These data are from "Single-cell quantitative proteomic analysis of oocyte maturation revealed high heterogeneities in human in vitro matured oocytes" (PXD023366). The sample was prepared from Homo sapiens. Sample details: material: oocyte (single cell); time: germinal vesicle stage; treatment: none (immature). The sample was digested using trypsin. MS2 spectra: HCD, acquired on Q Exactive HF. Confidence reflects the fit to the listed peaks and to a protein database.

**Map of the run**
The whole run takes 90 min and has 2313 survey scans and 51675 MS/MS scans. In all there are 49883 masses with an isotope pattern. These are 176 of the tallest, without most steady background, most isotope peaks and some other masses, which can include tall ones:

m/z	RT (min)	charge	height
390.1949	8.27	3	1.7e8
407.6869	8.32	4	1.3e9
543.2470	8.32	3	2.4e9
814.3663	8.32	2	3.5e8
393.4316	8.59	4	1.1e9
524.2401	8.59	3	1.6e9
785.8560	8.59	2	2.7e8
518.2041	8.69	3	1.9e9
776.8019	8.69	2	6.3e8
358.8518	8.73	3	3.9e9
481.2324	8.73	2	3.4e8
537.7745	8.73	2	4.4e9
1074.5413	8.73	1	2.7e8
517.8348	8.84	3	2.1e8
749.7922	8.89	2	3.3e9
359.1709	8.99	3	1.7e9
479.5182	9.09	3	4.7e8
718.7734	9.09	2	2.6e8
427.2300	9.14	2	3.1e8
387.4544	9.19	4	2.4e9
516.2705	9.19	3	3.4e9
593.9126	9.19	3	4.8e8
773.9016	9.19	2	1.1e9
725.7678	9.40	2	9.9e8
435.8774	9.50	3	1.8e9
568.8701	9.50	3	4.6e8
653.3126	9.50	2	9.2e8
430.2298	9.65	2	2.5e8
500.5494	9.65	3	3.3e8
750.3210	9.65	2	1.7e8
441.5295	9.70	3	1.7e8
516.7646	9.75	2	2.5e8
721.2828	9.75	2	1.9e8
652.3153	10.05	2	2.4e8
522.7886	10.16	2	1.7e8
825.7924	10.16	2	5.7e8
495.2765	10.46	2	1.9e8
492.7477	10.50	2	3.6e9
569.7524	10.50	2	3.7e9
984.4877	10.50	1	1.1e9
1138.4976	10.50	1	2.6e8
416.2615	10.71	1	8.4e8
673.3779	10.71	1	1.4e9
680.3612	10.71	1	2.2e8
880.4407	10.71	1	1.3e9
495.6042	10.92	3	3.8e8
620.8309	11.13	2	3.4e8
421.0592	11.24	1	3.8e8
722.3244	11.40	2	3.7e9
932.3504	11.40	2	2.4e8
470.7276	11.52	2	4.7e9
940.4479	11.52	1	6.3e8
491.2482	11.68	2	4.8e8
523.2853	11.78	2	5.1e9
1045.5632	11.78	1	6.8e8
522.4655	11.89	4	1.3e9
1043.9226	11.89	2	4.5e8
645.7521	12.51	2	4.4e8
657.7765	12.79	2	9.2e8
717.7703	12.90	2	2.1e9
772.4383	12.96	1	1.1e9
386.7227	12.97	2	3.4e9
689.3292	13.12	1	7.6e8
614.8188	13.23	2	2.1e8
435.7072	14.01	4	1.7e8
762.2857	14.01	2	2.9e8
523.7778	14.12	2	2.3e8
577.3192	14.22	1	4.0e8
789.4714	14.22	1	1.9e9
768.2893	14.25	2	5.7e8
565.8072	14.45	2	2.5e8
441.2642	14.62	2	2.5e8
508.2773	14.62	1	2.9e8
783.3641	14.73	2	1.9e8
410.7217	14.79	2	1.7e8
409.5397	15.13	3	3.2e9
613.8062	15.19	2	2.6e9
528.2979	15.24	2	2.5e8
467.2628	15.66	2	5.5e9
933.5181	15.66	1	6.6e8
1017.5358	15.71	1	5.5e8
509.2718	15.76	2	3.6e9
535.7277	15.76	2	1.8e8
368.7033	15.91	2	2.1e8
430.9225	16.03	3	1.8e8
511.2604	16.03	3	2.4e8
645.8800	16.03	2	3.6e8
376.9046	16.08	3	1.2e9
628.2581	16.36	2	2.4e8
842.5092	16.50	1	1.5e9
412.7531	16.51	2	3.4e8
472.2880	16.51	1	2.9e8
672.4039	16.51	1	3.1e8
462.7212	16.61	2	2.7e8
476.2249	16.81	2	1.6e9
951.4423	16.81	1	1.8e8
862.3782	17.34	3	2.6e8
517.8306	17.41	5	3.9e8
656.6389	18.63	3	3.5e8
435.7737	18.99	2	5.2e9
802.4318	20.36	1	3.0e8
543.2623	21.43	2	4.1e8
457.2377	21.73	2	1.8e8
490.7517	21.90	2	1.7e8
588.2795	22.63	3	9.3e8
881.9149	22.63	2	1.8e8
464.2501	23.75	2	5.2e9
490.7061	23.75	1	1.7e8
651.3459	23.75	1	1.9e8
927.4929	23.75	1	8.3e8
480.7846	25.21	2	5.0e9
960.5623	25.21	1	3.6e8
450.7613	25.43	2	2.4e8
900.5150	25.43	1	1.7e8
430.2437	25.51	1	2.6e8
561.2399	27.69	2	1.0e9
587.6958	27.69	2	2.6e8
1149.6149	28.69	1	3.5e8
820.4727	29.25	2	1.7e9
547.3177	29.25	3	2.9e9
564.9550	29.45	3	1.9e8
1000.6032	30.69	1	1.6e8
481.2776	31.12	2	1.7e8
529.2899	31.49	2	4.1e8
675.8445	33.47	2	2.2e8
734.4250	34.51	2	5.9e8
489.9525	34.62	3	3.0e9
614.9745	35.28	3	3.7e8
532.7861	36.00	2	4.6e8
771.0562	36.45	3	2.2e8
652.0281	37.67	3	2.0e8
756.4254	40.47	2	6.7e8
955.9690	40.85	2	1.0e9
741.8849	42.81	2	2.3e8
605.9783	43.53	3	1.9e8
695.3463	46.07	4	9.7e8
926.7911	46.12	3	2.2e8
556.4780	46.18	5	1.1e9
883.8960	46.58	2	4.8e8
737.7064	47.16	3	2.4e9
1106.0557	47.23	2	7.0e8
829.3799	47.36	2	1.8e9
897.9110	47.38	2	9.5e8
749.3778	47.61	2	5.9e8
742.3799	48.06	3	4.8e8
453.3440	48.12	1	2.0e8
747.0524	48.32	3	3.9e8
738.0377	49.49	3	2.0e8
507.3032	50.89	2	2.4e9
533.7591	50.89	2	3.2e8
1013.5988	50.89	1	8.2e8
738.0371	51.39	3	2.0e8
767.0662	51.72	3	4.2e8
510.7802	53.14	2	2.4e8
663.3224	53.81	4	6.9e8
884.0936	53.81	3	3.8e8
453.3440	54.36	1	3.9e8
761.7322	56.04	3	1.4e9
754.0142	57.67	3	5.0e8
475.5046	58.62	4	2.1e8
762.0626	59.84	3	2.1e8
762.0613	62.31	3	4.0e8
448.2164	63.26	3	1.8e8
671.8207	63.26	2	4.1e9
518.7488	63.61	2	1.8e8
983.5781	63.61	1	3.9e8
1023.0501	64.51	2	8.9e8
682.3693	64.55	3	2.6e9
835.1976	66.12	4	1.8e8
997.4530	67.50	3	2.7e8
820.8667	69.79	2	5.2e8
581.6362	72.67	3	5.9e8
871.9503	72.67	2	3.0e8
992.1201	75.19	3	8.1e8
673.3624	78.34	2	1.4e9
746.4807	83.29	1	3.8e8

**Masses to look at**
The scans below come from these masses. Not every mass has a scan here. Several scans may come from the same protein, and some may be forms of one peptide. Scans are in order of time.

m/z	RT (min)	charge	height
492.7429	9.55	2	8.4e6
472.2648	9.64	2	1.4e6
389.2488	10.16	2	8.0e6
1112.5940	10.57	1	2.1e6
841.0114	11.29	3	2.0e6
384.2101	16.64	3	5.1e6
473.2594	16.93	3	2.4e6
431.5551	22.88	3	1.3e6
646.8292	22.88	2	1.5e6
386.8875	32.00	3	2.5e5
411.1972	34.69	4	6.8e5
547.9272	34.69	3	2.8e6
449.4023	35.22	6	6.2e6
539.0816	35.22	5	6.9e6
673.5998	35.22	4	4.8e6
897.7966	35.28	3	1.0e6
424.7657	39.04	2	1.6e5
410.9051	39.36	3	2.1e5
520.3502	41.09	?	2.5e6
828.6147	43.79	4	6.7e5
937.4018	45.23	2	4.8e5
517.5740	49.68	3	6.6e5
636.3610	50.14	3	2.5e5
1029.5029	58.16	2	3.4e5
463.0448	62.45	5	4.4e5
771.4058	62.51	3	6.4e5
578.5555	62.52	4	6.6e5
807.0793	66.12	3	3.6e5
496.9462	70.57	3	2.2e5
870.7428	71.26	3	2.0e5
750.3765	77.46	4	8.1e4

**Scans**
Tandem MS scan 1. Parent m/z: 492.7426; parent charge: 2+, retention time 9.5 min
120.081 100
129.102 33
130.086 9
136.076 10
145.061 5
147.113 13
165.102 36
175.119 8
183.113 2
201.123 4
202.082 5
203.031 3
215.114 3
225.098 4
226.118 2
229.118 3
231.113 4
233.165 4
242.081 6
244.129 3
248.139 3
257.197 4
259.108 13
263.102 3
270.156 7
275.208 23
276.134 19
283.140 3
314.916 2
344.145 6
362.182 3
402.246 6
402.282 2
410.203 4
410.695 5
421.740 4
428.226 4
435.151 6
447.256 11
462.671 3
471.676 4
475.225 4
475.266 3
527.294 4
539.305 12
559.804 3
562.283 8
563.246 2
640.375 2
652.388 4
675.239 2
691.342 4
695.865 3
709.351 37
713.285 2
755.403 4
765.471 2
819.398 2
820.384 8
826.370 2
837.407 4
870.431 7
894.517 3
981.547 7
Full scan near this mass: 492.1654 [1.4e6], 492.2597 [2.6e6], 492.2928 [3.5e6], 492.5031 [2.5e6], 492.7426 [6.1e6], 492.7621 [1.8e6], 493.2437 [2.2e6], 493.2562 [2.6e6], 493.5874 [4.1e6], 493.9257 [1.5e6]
Peak assignments: y1 +K = 147.113, y2 +K = 275.208, y4 +GD = 447.256, y5 +D = 562.283, y6 +F = 709.351, y7 +Q = 837.407, b2 +FQ = 276.134, y1-18 = 129.102, y1-17 = 130.086, y2-18 = 257.197, y6-18 = 691.342, y7-18 = 819.398, y7-17 = 820.384, y7-18^2 = 410.203, y7-17^2 = 410.695, b2-17 = 259.108, a2 = 248.139, internal DK = 244.129, internal FD = 263.102, internal FDGD = 435.151, Imm-F = 120.081
Sequence: FQFDGDKK
Confidence in the match: 99%
Also possible: nothing close
Source protein: 6-phosphogluconate dehydrogenase, decarboxylating (PGD, P52209)

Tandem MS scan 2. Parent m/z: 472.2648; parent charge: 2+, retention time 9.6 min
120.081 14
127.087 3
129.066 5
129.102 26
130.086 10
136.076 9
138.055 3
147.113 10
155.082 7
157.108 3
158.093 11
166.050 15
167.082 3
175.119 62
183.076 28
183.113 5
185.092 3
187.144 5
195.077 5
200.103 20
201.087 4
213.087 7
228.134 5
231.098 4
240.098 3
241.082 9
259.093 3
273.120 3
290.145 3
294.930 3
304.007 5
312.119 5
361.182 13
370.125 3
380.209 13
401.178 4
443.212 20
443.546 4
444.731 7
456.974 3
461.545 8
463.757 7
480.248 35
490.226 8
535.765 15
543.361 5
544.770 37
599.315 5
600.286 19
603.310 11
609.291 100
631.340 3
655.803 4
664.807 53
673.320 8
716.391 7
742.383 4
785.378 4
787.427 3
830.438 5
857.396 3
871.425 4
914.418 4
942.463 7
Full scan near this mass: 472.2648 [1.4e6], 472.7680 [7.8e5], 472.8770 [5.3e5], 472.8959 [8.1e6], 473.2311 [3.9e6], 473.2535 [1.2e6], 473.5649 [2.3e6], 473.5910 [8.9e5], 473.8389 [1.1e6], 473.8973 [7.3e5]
Peak assignments: y1 +R = 175.119, y2 +D = 290.145, y3 +A = 361.182, y5 +EI = 603.310, y6 +L = 716.391, y7 +N = 830.438, b2 +LN = 228.134, y1-18 = 157.108, y1-17 = 158.093, y2-17 = 273.120
Sequence: LNLEIADR
Confidence in the match: 98%
Also possible: nothing close
Source protein: Adenylate kinase 9 (AK9, Q5TCS8)

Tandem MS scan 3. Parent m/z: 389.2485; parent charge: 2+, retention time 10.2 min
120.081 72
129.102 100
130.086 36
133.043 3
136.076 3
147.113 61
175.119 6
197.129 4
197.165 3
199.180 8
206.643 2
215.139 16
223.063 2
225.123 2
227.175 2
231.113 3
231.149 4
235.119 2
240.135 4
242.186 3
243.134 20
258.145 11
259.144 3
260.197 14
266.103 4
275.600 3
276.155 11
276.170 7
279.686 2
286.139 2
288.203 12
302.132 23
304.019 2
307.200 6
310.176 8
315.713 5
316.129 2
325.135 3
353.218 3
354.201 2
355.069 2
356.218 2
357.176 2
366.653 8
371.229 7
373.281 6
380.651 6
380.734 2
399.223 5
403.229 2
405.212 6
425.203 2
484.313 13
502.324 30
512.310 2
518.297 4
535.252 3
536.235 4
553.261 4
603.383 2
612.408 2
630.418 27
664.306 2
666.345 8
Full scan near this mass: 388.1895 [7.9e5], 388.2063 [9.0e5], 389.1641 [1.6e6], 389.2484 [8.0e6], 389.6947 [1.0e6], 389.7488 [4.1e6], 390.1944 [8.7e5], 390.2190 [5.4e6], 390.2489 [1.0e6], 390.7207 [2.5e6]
Peak assignments: y1 +K = 147.113, y2 +I = 260.197, y3 +I = 373.281, b3 +GIS = 258.145, b4 +F = 405.212, b5 +I = 518.297, y1-18 = 129.102, y1-17 = 130.086, y2-18 = 242.186, b3-18 = 240.135, parent-17^2 = 380.734, Imm-F = 120.081
Sequence: GISFIIK
Confidence in the match: 80%
Also possible: GLSFLLK [5%]
These differ only by I and L, which have the same mass.
Source protein: General transcription factor II-I (GTF2I, P78347) (or a close relative)

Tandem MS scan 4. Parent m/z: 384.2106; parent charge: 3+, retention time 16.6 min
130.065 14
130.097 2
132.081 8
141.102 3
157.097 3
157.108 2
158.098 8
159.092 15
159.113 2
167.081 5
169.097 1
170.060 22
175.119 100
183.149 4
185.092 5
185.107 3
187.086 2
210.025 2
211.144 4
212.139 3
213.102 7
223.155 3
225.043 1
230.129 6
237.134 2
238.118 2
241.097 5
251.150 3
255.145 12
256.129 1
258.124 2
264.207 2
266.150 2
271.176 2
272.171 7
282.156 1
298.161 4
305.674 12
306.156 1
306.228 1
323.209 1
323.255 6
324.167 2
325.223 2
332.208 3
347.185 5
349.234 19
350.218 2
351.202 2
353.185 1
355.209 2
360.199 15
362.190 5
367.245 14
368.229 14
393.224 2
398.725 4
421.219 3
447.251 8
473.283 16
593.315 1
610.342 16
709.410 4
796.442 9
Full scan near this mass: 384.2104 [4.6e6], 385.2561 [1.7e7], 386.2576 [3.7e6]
Peak assignments: y1 +R = 175.119, y3 +GQ = 360.199, y4 +I = 473.283, y5 +H = 610.342, y5^2 = 305.674, y6 +V = 709.410, y6^2 = 355.209, y7 +S = 796.442, y7^2 = 398.725, y7^3 = 266.150, y8^2 +P = 447.251, b2 +WA = 258.124, y1-18 = 157.108, y5-17 = 593.315, a2 = 230.129, internal AP-28 = 141.102, internal PS-28 = 157.097, internal PS-18 = 167.081, internal AP = 169.097, internal PS = 185.092, internal HI-28 = 223.155, internal VH = 237.134, internal APS-18 = 238.118, internal HI = 251.150, internal APS = 256.129, internal SVH-18 = 306.156, internal SVH = 324.167, internal VHI = 350.218, internal PSVH = 421.219, Imm-W = 159.092
Sequence: WAPSVHIGQR
Confidence in the match: 99%
Also possible: nothing close
Source protein: Astacin-like metalloendopeptidase (ASTL, Q6HA08)

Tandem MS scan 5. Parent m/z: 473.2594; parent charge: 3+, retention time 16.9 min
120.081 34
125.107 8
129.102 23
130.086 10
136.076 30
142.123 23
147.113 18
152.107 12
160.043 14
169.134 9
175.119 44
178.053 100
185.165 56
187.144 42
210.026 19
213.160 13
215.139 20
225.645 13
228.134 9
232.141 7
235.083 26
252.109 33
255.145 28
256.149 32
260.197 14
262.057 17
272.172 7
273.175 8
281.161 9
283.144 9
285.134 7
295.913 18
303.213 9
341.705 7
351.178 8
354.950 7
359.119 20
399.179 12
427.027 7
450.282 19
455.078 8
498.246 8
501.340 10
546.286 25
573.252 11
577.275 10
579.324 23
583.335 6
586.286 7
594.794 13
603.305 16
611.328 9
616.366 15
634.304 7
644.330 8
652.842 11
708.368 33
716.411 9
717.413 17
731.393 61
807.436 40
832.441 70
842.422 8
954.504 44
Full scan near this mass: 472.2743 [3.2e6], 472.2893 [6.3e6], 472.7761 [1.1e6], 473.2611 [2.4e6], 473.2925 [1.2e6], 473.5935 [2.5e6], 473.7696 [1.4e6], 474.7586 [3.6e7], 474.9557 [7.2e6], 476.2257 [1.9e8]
Peak assignments: y1 +R = 175.119, y2 +K = 303.213, y3 +F = 450.282, y3^2 = 225.645, y4 +E = 579.324, y5 +E = 708.368, y6 +V = 807.436, y7 +F = 954.504, y8^2 +H = 546.286, y9^2 +N = 603.305, y10^2 +V = 652.842, b2 +LV = 213.160, b5 +NHF = 611.328, y4-18^2 = 281.161, y9-17^2 = 594.794, y10-17^2 = 644.330, a2 = 185.165, a5 = 583.335, internal VNH = 351.178, internal NHF = 399.179, internal VNHF = 498.246, Imm-F = 120.081
Sequence: LVNHFVEEFKR
Confidence in the match: 99%
Also possible: nothing close
Source protein: Heat shock 70 kDa protein 1A (HSPA1A, P0DMV8)
Further peaks fit a co-eluting peptide: LTDDQLIK (2+, m/z 473.27): y1 = 147.113, b2 = 215.139, y2 = 260.197, y4 = 501.340, b5 = 573.252, y5 = 616.366, y6 = 731.393, y7 = 832.441

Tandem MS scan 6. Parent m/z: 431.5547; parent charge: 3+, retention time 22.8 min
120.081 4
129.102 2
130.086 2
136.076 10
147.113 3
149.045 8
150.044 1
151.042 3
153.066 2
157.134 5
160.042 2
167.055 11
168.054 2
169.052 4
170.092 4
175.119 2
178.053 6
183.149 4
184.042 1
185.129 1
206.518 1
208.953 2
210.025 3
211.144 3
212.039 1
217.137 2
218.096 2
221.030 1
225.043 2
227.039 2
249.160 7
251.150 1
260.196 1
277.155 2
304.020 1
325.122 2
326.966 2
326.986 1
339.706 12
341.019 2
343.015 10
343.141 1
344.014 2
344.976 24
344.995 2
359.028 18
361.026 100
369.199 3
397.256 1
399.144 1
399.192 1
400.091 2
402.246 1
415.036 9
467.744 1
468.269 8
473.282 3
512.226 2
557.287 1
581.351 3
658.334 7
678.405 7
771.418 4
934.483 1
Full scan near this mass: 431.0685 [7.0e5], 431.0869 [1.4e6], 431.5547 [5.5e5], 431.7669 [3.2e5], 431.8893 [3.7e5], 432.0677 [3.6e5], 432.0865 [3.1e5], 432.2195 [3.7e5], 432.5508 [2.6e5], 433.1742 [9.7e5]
Peak assignments: y1 +K = 147.113, y2 +L = 260.196, y3 +H = 397.256, y4 +C(cam) = 557.287, y5 +T = 658.334, y6 +I = 771.418, y7 +Y = 934.483, y7^2 = 467.744, y1-18 = 129.102, y1-17 = 130.086, a2 = 218.096, Imm-Y = 136.076
Sequence: NMIYITC(cam)HLK
Confidence in the match: 90%
Also possible: nothing close
Source protein: Zona pellucida sperm-binding protein 3 (ZP3, P21754) (or a close relative)

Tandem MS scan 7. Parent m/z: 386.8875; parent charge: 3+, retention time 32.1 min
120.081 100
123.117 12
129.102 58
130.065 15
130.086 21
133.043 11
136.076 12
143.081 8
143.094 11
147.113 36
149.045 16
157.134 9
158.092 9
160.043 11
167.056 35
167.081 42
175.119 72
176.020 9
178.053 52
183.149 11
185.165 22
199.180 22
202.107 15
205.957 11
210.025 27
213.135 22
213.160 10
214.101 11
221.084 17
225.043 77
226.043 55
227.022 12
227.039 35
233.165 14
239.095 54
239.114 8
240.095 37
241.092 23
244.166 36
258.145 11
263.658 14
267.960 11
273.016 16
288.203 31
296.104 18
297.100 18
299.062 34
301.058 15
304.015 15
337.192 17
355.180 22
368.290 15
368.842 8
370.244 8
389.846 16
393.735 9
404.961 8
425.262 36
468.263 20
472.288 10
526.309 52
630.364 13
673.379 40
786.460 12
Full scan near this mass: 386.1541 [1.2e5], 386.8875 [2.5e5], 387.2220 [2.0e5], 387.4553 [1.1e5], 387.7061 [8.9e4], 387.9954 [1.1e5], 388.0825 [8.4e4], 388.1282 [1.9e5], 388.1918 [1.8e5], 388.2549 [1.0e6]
Peak assignments: y1 +R = 175.119, y2 +I = 288.203, y3 +H = 425.262, y3^2 = 213.135, y4 +T = 526.309, y4^2 = 263.658, y5 +F = 673.379, y5^2 = 337.192, y6 +L = 786.460, y6^2 = 393.735, y1-17 = 158.092, b3-18 = 355.180, b4-18 = 468.263, Imm-F = 120.081
Sequence: QMLLFTHIR
Confidence in the match: 99%
Also possible: nothing close
Source protein: E3 ubiquitin-protein ligase HUWE1 (HUWE1, Q7Z6Z7)

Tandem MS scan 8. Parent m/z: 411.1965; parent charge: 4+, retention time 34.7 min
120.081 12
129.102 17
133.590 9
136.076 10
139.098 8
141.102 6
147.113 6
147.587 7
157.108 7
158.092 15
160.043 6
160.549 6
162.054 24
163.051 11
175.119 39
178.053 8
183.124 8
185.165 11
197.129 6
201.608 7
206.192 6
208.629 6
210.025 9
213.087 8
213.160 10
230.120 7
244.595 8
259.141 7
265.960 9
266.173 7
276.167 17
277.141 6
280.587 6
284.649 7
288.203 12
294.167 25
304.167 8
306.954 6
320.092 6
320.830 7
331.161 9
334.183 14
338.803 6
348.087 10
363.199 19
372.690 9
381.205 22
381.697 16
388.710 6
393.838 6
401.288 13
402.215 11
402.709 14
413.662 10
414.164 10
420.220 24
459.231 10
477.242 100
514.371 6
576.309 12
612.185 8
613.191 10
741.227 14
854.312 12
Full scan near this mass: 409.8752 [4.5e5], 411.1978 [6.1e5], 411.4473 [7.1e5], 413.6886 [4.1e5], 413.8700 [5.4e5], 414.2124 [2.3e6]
Peak assignments: y1 +R = 175.119, y2 +T = 276.167, y3 +S = 363.199, y4 +G = 420.220, y5 +G = 477.242, y6 +V = 576.309, b3 +KSD = 331.161, b5 +ID(fe) = 612.185, b6 +E = 741.227, b7 +I = 854.312, y1-18 = 157.108, y1-17 = 158.092, y2-17 = 259.141, y4-18^2 = 201.608, y5-18 = 459.231, y5-18^2 = 230.120, internal IV-28 = 185.165, internal IV = 213.160
Sequence: KSDIDEIVLVGGSTR and an iron(III) ion in place of three protons (+52.911 Da), position not fixed by the fragments
Confidence in the match: 90%
Also possible: nothing close
Source protein: Endoplasmic reticulum chaperone BiP (HSPA5, P11021)

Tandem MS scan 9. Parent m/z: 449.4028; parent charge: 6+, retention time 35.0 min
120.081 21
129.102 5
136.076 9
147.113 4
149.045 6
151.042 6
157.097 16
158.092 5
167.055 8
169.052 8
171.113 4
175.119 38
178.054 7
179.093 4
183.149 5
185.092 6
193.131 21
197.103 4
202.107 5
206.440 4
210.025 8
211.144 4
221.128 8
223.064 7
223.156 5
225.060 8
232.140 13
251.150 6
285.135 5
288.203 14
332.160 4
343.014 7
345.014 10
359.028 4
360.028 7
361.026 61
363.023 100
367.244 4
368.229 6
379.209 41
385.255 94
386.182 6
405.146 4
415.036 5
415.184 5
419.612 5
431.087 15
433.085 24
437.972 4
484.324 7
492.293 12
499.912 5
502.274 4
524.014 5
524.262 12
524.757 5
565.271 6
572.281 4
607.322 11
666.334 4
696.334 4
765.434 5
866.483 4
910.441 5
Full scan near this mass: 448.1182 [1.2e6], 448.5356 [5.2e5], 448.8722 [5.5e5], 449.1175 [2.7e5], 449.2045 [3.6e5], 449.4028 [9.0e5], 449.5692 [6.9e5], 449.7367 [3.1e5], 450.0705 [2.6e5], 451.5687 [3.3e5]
Peak assignments: y1 +R = 175.119, y2 +L = 288.203, y3 +P = 385.255, y3^2 = 193.131, y4 +V = 484.324, y7 +GSH = 765.434, y8 +T = 866.483, y9^2 +H = 502.274, b2 +SP = 185.092, y1-17 = 158.092, y3-18 = 367.244, y3-17 = 368.229, a2 = 157.097, internal HLQ = 379.209, internal TFH = 386.182, Imm-F = 120.081
Sequence: SPTFHLGDAAHLQAEIHTGSHVPLR
Confidence in the match: 90%
Also possible: nothing close
Source protein: Zona pellucida sperm-binding protein 3 (ZP3, P21754)

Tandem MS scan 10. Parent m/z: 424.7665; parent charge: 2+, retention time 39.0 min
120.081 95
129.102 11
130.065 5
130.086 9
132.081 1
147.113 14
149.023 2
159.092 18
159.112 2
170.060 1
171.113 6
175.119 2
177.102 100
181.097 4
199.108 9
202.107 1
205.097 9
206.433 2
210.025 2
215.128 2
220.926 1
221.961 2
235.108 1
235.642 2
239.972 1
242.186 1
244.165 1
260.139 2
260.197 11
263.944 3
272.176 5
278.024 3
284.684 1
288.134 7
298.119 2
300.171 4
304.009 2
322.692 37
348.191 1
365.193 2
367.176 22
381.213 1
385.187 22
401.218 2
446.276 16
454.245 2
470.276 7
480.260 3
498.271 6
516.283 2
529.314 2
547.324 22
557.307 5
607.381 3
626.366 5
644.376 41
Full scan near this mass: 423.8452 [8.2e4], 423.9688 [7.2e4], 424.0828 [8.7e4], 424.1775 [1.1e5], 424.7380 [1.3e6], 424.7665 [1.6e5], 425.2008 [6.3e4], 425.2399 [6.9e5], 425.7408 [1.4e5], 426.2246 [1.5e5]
Peak assignments: y1 +K = 147.113, y2 +I = 260.197, y5 +SFI = 607.381, y1-18 = 129.102, y1-17 = 130.086, y2-18 = 242.186, internal ISF = 348.191, Imm-F = 120.081
Sequence: AGISFIIK
Confidence in the match: 90%
Also possible: nothing close
Source protein: General transcription factor II-I (GTF2I, P78347)

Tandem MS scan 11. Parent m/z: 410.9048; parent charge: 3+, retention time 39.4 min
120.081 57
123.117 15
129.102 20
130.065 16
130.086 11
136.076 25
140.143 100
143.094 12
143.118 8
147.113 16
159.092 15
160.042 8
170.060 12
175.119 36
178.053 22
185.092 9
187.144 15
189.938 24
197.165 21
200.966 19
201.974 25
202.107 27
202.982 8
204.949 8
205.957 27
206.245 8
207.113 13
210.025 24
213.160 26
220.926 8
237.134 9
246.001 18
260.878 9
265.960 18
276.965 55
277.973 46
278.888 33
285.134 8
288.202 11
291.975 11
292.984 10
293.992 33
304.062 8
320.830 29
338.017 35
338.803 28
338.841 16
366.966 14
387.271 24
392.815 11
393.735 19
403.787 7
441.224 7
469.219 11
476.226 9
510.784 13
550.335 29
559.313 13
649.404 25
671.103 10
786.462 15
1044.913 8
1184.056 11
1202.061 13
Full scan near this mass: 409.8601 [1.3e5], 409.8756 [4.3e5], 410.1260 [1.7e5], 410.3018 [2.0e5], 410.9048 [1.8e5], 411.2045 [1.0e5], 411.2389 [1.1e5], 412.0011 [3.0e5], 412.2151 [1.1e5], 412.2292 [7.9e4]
Peak assignments: y1 +R = 175.119, y2 +L = 288.202, y3 +V = 387.271, y4 +Y = 550.335, y5 +V = 649.404, y6 +H = 786.462, y6^2 = 393.735, y8^2 +SF = 510.784, y9^2 +P = 559.313, internal PSFH = 469.219, Imm-F = 120.081, Imm-Y = 136.076
Sequence: IPSFHVYVLR
Confidence in the match: 99%
Also possible: nothing close
Source protein: DDB1- and CUL4-associated factor 4-like protein 1 (DCAF4L1, Q3SXM0)

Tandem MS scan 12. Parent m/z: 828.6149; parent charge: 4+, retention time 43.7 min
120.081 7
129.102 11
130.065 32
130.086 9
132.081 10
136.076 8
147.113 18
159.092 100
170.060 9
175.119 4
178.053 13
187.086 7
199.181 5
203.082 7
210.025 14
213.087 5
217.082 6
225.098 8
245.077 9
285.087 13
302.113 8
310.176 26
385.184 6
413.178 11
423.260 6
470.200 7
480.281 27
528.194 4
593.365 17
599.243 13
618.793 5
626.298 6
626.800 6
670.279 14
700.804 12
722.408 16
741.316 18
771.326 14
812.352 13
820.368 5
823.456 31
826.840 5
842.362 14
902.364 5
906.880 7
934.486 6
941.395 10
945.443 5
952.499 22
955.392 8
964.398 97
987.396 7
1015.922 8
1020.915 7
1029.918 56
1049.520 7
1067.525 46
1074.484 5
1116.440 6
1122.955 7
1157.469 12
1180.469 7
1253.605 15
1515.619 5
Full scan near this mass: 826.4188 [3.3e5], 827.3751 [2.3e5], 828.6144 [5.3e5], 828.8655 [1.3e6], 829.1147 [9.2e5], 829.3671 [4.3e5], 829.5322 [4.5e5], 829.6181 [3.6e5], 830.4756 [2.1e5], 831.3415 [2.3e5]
Peak assignments: y1 +K = 147.113, y2 +Y = 310.176, y3 +L = 423.260, y4 +G = 480.281, y5 +L = 593.365, y6 +E = 722.408, y7 +T = 823.456, y8 +E = 952.499, y9 +D = 1067.525, y10 +W = 1253.605, b4 = 413.178, b5 +G = 470.200, b6 +E = 599.243, b7 +A = 670.279, b8 +A = 741.316, b9 +A = 812.352, b10 +E = 941.395, b12 +TD = 1157.469, b14^2 +SR = 700.804, b17^2 +PAD = 842.362, b18^2 +E = 906.880, b19^2 +D = 964.398, b20^2 +M = 1029.918, b21^2 +W = 1122.955, b22^2 +D = 1180.469, y1-18 = 129.102, y1-17 = 130.086, y8-18 = 934.486, y9-18 = 1049.520, y10-17^2 = 618.793, b19-18^2 = 955.392, b20-18^2 = 1020.915, a4 = 385.184, internal TD = 217.082, internal DE = 245.077, internal WD = 302.113, internal PADED = 528.194, Imm-Y = 136.076, Imm-W = 159.092
Sequence: SSTHGEAAAETDSRPADEDMWDETELGLYK
Confidence in the match: 99%
Also possible: nothing close
Source protein: E3 ubiquitin-protein ligase UHRF1 (UHRF1, Q96T88)

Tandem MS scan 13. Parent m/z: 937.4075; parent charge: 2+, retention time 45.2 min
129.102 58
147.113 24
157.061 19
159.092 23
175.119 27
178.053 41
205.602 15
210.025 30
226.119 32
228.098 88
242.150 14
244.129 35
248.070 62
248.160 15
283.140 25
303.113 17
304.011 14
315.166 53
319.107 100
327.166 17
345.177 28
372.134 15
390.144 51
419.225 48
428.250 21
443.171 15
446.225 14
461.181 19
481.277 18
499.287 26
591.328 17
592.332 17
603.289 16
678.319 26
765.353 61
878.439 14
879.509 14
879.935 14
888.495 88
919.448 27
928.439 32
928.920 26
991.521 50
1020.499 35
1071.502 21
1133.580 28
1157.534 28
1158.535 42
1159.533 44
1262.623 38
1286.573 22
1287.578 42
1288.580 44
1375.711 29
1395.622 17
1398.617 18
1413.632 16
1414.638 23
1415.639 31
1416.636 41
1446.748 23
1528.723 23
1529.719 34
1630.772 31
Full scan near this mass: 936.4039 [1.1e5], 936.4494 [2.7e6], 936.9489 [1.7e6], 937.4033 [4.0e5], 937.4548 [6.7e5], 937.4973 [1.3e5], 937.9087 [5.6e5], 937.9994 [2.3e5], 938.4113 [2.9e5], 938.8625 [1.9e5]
Peak assignments: y1 +K = 147.113, y2 +T = 248.160, y4 +GN = 419.225, y13 = 1413.632, b2 +SC(cam) = 248.070, b3 +A = 319.107, b4 +A = 390.144, b5 +A = 461.181, y1-18 = 129.102, y3-17 = 345.177, y13-18 = 1395.622, b4-18 = 372.134, b5-18 = 443.171, internal C(cam)AA = 303.113, Imm-W = 159.092, y13+i = 1414.638, y13+2i = 1415.639, y13+3i = 1416.636
Sequence: SC(cam)AAAGTEC(triox)LISGWGNTK
Confidence in the match: 35%
Also possible: nothing close
Source protein: Trypsin (P00761, Sus scrofa), a common contaminant, if the peptide is right

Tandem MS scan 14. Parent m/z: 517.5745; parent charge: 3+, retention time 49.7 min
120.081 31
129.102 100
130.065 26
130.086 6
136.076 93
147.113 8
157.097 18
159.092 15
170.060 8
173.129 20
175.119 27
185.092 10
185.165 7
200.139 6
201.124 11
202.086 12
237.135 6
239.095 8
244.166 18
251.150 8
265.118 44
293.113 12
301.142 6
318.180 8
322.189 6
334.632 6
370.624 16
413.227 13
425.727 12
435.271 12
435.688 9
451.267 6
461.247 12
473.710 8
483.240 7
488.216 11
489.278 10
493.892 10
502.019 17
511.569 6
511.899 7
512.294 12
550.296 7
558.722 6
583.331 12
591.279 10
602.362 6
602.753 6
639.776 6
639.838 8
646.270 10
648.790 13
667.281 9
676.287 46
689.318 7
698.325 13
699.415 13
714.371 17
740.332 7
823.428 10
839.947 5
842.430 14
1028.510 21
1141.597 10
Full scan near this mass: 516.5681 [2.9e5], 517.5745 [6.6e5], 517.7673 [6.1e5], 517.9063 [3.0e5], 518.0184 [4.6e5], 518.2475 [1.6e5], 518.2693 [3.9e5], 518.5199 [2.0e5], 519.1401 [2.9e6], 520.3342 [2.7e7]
Peak assignments: y1 +R = 175.119, y2 +F = 322.189, y3 +L = 435.271, y4 +D = 550.296, y9^2 = 602.753, y10^2 +F = 676.287, y11^2 +K = 740.332, y11^3 = 493.892, b2 +AK = 200.139, b7^2 = 435.688, b9^2 +MD = 558.722, y10-18^2 = 667.281, parent-18^3 = 511.569, parent-17^3 = 511.899, Imm-F = 120.081
Sequence: AKFEELNMDLFR + a potassium ion in place of a proton (+37.956 Da) (site open)
Confidence in the match: 90%
Also possible: nothing close
Source protein: Endoplasmic reticulum chaperone BiP (HSPA5, P11021)

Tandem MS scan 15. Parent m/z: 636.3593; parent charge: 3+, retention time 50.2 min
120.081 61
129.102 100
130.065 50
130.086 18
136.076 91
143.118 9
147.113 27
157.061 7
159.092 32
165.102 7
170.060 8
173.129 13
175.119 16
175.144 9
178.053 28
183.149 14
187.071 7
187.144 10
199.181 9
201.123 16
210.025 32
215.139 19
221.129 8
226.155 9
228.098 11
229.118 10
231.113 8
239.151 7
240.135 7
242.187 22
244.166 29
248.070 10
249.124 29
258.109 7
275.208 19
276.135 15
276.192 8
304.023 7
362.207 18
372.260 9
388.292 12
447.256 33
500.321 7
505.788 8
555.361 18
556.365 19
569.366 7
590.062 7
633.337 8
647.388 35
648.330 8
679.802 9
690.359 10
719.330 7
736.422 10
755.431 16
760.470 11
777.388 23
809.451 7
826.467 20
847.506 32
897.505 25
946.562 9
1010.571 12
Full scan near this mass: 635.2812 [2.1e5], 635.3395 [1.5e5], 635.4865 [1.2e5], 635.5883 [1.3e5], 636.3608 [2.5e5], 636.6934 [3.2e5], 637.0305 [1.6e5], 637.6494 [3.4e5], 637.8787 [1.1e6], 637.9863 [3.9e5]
Peak assignments: y1 +K = 147.113, y2 +P = 244.166, y3 +K = 372.260, y4 +Q = 500.321, y5 +F = 647.388, y6 +I = 760.470, y7 +S = 847.506, y8 +Y = 1010.571, y8^2 = 505.788, b5 = 569.366, b7 +AD = 755.431, b8 +A = 826.467, b9 +A = 897.505, y1-18 = 129.102, y1-17 = 130.086, y2-18 = 226.155, internal ADA = 258.109, Imm-F = 120.081, Imm-Y = 136.076
Sequence: KVDIIADAAYSIFQKPK
Confidence in the match: 99%
Also possible: nothing close
Source protein: Hydroxysteroid dehydrogenase-like protein 2 (HSDL2, Q6YN16)

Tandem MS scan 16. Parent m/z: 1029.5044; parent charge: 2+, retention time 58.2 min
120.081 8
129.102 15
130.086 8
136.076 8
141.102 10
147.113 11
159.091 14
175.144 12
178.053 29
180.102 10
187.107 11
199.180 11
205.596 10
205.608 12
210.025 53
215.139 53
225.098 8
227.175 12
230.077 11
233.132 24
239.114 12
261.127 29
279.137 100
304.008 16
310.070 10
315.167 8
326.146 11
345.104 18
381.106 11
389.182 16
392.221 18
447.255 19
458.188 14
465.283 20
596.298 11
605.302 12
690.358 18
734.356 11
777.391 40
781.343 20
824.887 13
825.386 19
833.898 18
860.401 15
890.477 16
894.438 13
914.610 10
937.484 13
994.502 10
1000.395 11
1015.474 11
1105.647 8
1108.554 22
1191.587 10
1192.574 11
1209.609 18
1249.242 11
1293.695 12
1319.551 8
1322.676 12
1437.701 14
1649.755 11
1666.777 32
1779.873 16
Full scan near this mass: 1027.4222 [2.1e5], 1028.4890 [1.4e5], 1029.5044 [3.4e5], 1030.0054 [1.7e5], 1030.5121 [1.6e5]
Peak assignments: y2 +M(ox)L = 279.137, y3 +I = 392.221, b2 +II = 227.175, b4 +TH = 465.283, b8 = 937.484, b9 +G = 994.502, b10 +N = 1108.554, b11 +T = 1209.609, b11^2 = 605.302, b12 +L = 1322.676, b13 +D = 1437.701, b15 +ND = 1666.777, b15^2 = 833.898, b16 +I = 1779.873, y2-64 = 215.139, y2-18 = 261.127, b11-18 = 1191.587, b11-17 = 1192.574, b11-18^2 = 596.298, b15-17 = 1649.755, b15-18^2 = 824.887, b15-17^2 = 825.386, a2 = 199.180, internal DND = 345.104, internal LDND = 458.188, Imm-F = 120.081
Sequence: IITHPNFNGNTLDNDIM(ox)L
Confidence in the match: 99%
Also possible: nothing close
Source protein: Trypsin (P00761, Sus scrofa), a common contaminant

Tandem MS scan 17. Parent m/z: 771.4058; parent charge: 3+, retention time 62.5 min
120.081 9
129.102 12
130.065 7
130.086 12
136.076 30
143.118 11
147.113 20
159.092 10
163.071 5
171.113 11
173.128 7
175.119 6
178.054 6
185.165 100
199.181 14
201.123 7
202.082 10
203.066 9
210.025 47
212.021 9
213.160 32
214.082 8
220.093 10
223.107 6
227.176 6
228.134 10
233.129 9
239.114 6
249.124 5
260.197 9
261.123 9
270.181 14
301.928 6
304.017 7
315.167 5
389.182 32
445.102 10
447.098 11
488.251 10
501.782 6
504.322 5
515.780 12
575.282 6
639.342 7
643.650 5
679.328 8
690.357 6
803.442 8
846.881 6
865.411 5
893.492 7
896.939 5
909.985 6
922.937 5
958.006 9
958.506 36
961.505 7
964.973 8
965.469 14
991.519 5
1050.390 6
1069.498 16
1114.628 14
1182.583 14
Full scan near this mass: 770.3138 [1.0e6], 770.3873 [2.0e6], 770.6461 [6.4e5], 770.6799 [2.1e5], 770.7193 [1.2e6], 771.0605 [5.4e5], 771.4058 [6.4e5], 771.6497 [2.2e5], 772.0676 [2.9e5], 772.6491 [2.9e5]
Peak assignments: y1 +R = 175.119, y5 = 679.328, y6 +W = 865.411, y8 +GF = 1069.498, y9 +L = 1182.583, y15^2 = 964.973, b2 +GI = 171.113, b3 +V = 270.181, b8 = 893.492, b9^2 +H = 515.780, a2 = 143.118, Imm-F = 120.081, Imm-W = 159.092, y15^2+i = 965.469
Sequence: GIVLHELMHVLGFWHEHTR with an M+1 precursor
Confidence in the match: 99%
Also possible: nothing close
Source protein: Astacin-like metalloendopeptidase (ASTL, Q6HA08)

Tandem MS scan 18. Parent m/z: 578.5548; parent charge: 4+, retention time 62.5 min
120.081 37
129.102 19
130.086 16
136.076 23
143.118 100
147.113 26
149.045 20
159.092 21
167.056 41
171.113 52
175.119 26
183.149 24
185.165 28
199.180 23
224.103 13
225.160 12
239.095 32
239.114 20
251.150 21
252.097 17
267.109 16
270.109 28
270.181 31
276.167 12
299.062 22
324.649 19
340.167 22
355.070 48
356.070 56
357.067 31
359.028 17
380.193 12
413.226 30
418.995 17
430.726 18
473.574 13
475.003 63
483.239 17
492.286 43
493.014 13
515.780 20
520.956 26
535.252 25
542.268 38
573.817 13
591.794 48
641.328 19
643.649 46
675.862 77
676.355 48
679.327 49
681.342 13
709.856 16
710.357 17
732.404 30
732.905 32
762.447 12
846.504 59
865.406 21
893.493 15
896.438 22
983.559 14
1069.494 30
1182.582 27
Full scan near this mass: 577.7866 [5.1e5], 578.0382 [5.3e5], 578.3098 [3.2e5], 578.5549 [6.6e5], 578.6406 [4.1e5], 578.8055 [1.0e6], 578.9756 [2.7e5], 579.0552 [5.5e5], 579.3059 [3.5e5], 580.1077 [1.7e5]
Peak assignments: y1 +R = 175.119, y2 +T = 276.167, y3 +H = 413.226, y4 +E = 542.268, y5 +H = 679.327, y5^2 = 340.167, y6 +W = 865.406, y8 +GF = 1069.494, y8^2 = 535.252, y9 +L = 1182.582, y9^2 = 591.794, y10^2 +V = 641.328, y11^2 +H = 709.856, y11^3 = 473.574, y14^2 +ELM = 896.438, y15^3 +H = 643.649, y16^3 +L = 681.342, b2 +GI = 171.113, b3 +V = 270.181, b7 = 762.447, b8 +M = 893.493, b9^2 +H = 515.780, a2 = 143.118, internal HT = 239.114, internal LH = 251.150, internal HE = 267.109, internal LHE = 380.193, Imm-F = 120.081, Imm-W = 159.092, y11^2+i = 710.357
Sequence: GIVLHELMHVLGFWHEHTR
Confidence in the match: 99%
Also possible: nothing close
Source protein: Astacin-like metalloendopeptidase (ASTL, Q6HA08)

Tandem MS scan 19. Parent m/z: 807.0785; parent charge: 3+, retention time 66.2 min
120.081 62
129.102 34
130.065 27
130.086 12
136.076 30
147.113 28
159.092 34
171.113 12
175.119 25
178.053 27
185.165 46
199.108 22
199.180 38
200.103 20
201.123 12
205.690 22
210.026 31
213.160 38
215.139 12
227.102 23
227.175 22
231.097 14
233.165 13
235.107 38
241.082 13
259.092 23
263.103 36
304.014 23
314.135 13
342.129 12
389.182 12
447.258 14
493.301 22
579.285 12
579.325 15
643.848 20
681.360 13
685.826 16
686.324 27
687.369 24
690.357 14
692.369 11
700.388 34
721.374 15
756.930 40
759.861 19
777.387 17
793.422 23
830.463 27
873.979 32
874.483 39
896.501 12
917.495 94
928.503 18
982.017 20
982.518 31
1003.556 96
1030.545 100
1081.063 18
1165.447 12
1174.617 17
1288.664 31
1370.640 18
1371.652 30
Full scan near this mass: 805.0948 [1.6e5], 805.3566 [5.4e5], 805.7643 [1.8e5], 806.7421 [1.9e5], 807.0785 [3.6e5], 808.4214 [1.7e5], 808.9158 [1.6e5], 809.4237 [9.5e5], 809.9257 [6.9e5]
Peak assignments: y1 +R = 175.119, y8^2 = 493.301, y10^2 +GD = 579.325, y11^2 +E = 643.848, y12^2 +I = 700.388, y13^2 +L = 756.930, y14^2 +F = 830.463, y15^2 +S = 873.979, y16^2 +S = 917.495, y17^2 +E = 982.017, y18^2 +P = 1030.545, y18^3 = 687.369, y19^2 +T = 1081.063, b2 +EE = 259.092, b2-18 = 241.082, b3-18 = 342.129, a2 = 231.097, internal PES = 314.135, Imm-F = 120.081, y15^2+i = 874.483, y17^2+i = 982.518
Sequence: EETPESSFLIEGDIIRPSPFR
Confidence in the match: 99%
Also possible: nothing close
Source protein: Astacin-like metalloendopeptidase (ASTL, Q6HA08)

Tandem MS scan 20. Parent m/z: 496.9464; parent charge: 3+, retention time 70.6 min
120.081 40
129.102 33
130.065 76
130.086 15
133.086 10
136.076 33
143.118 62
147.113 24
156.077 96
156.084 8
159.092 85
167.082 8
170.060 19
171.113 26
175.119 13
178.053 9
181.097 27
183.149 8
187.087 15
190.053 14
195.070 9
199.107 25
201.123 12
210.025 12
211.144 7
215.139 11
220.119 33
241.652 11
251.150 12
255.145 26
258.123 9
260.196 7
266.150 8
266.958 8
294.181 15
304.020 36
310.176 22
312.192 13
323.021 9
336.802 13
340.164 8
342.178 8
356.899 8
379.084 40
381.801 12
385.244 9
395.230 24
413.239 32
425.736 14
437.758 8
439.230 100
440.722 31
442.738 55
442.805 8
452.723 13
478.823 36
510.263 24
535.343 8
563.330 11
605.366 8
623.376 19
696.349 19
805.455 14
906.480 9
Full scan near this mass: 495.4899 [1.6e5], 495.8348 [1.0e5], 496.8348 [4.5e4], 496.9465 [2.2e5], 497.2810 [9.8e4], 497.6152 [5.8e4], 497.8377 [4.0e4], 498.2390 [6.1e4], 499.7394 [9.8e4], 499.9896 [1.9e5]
Peak assignments: y1 +H = 156.077, y2 +V = 255.145, y3 +S = 342.178, y4 +P = 439.230, y4^2 = 220.119, y5 +A = 510.263, y6 +W = 696.349, y8 +PL = 906.480, b2 +GL = 171.113, a2 = 143.118, internal LPT-18 = 294.181, internal LPT = 312.192, internal PTIT = 413.239, internal PTITPL = 623.376, Imm-W = 159.092
Sequence: GLPTITPLWAPSVH
Confidence in the match: 99%
Also possible: nothing close
Source protein: Astacin-like metalloendopeptidase (ASTL, Q6HA08)

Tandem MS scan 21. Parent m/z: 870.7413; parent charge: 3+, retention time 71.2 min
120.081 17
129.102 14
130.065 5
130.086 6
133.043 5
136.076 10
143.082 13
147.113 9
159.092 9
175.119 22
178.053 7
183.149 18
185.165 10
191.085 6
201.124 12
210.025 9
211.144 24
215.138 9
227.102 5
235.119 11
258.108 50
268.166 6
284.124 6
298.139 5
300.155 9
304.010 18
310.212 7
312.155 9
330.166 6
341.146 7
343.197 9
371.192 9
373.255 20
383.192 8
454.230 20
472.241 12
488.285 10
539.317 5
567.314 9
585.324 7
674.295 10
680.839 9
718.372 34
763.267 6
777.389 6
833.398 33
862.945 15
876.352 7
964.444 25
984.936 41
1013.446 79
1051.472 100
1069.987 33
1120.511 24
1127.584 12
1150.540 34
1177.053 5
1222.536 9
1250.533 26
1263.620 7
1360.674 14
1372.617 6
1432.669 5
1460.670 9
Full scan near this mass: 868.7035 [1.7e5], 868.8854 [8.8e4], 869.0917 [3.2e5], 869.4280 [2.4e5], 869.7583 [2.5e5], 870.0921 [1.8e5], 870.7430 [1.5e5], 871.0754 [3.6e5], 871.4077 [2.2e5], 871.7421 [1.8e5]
Peak assignments: y1 +R = 175.119, y3 +VV = 373.255, y4 +D = 488.285, y6 +TE = 718.372, y7 +D = 833.398, y8 +M = 964.444, y9 +S = 1051.472, y10 +V = 1150.540, y11 +L = 1263.620, y12 +P = 1360.674, y12^2 = 680.839, y17^2 = 984.936, y18^2 +G = 1013.446, y19^2 +L = 1069.987, y20^2 +T = 1120.511, y21^2 +L = 1177.053, b2 +AA = 143.082, b3 +D = 258.108, b4 +L = 371.192, b5 +T = 472.241, b6 +L = 585.324, b12 = 1250.533, b14 +PL = 1460.670, b5-18 = 454.230, b6-18 = 567.314, a4 = 343.197, a12 = 1222.536, a14 = 1432.669, internal PL-28 = 183.149, internal PL = 211.144, internal LT = 215.138, internal PE = 227.102, internal LGP = 268.166, internal GPE = 284.124, internal PEA = 298.139, internal ADL = 300.155, internal PLV = 310.212, internal DLT-18 = 312.155, internal DLT = 330.166, Imm-C(cam) = 133.043
Sequence: AADLTLGPEAC(cam)EPLVSMDTEDVVR and a sodium ion in place of a proton (+21.982 Da), position not fixed by the fragments
Confidence in the match: 90%
Also possible: nothing close
Source protein: Zona pellucida sperm-binding protein 3 (ZP3, P21754)

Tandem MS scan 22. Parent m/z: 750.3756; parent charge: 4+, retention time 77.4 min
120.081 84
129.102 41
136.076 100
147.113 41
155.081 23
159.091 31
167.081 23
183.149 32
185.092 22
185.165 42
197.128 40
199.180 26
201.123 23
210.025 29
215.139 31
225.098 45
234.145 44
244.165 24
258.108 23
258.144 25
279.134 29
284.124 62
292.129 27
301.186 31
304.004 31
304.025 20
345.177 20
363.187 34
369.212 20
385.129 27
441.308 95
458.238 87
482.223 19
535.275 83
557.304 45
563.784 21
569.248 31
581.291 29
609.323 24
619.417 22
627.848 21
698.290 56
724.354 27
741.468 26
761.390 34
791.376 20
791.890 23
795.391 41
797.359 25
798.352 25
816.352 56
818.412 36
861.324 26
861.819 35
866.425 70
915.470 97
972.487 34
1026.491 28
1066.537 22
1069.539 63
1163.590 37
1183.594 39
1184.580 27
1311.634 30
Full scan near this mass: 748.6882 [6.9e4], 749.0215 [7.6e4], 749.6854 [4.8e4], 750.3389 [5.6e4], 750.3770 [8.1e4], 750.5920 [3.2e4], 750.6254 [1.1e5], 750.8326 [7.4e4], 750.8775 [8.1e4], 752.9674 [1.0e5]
Peak assignments: y1 +K = 147.113, y2 +P = 244.165, y3 +G = 301.186, y6 +GAQ = 557.304, y8 +GF = 761.390, y9 +G = 818.412, y10 +P = 915.470, y10^2 = 458.238, y11 +G = 972.487, y12 +P = 1069.539, y12^2 = 535.275, y13^2 +G = 563.784, y14 +G = 1183.594, y16 +GA = 1311.634, b7 = 816.352, b9 +PI = 1026.491, y1-18 = 129.102, b4-18 = 482.223, b5-18 = 581.291, b7-18 = 798.352, a2 = 215.139, internal GP = 155.081, internal IS = 201.123, internal EQ = 258.108, internal ISG = 258.144, internal YQ = 292.129, Imm-F = 120.081, Imm-Y = 136.076
Sequence: ELEQVCNPIISGLYQGAGGPGPGGFGAQGPK
Confidence in the match: 90%
Also possible: nothing close
Source protein: Heat shock 70 kDa protein 1A (HSPA1A, P0DMV8)

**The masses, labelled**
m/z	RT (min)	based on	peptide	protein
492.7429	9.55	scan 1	FQFDGDKK	PGD
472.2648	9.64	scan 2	LNLEIADR	AK9
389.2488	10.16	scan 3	GISFIIK (I or L uncertain)	GTF2I (or a close relative)
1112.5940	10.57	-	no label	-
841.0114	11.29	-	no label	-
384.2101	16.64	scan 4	WAPSVHIGQR	ASTL
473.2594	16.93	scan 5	LVNHFVEEFKR	HSPA1A
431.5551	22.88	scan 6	NMIYITC(cam)HLK	ZP3 (or a close relative)
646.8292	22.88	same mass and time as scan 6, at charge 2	NMIYITC(cam)HLK	ZP3 (or a close relative)
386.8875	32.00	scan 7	QMLLFTHIR	HUWE1
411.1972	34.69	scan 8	KSDIDEIVLVGGSTR with an iron(III) ion in place of three protons (+52.911 Da); the site is not settled	HSPA5
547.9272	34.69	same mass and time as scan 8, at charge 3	KSDIDEIVLVGGSTR with an iron(III) ion in place of three protons (+52.911 Da); the site is not settled	HSPA5
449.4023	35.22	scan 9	SPTFHLGDAAHLQAEIHTGSHVPLR	ZP3
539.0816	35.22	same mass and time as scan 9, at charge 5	SPTFHLGDAAHLQAEIHTGSHVPLR	ZP3
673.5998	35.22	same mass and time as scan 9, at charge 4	SPTFHLGDAAHLQAEIHTGSHVPLR	ZP3
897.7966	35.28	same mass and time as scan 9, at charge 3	SPTFHLGDAAHLQAEIHTGSHVPLR	ZP3
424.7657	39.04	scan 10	AGISFIIK	GTF2I
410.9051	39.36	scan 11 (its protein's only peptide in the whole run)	IPSFHVYVLR	DCAF4L1 (rests on one peptide)
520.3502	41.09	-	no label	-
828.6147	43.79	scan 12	SSTHGEAAAETDSRPADEDMWDETELGLYK	UHRF1
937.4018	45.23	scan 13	SC(cam)AAAGTEC(triox)LISGWGNTK (only a guess)	Trypsin (P00761) of Sus scrofa, a contaminant, if the peptide is right
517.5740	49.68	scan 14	AKFEELNMDLFR + a potassium ion in place of a proton (+37.956 Da) (site open)	HSPA5
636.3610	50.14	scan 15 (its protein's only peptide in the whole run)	KVDIIADAAYSIFQKPK	HSDL2 (rests on one peptide)
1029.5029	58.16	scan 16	IITHPNFNGNTLDNDIM(ox)L	Trypsin (P00761) of Sus scrofa, a contaminant
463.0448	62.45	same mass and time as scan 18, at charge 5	GIVLHELMHVLGFWHEHTR	ASTL
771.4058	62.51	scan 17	GIVLHELMHVLGFWHEHTR with an M+1 precursor	ASTL
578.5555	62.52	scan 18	GIVLHELMHVLGFWHEHTR	ASTL
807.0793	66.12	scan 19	EETPESSFLIEGDIIRPSPFR	ASTL
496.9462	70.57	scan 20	GLPTITPLWAPSVH	ASTL
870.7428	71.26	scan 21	AADLTLGPEAC(cam)EPLVSMDTEDVVR with a sodium ion in place of a proton (+21.982 Da) (unlocalised)	ZP3
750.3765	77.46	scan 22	ELEQVCNPIISGLYQGAGGPGPGGFGAQGPK	HSPA1A

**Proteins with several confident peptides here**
- Scans 3 and 10: 2 peptides of General transcription factor II-I (GTF2I, P78347). These scans cover residues 178-185 of its 998 residues. 1 of the peptides could also come from a close relative.
- Scans 4, 17, 18, 19 and 20: 4 peptides of Astacin-like metalloendopeptidase (ASTL, Q6HA08). These scans cover residues 65-85, 178-196 and 247-264 of its 431 residues.
- Scans 5 and 22: 2 peptides of Heat shock 70 kDa protein 1A (HSPA1A, P0DMV8). These scans cover residues 237-247 and 598-628 of its 641 residues.
- Scans 6, 9 and 21: 3 peptides of Zona pellucida sperm-binding protein 3 (ZP3, P21754). These scans cover residues 68-91, 187-211 and 276-285 of its 424 residues. 1 of the peptides could also come from a close relative.
- Scans 8 and 14: 2 peptides of Endoplasmic reticulum chaperone BiP (HSPA5, P11021). These scans cover residues 325-336 and 353-367 of its 654 residues.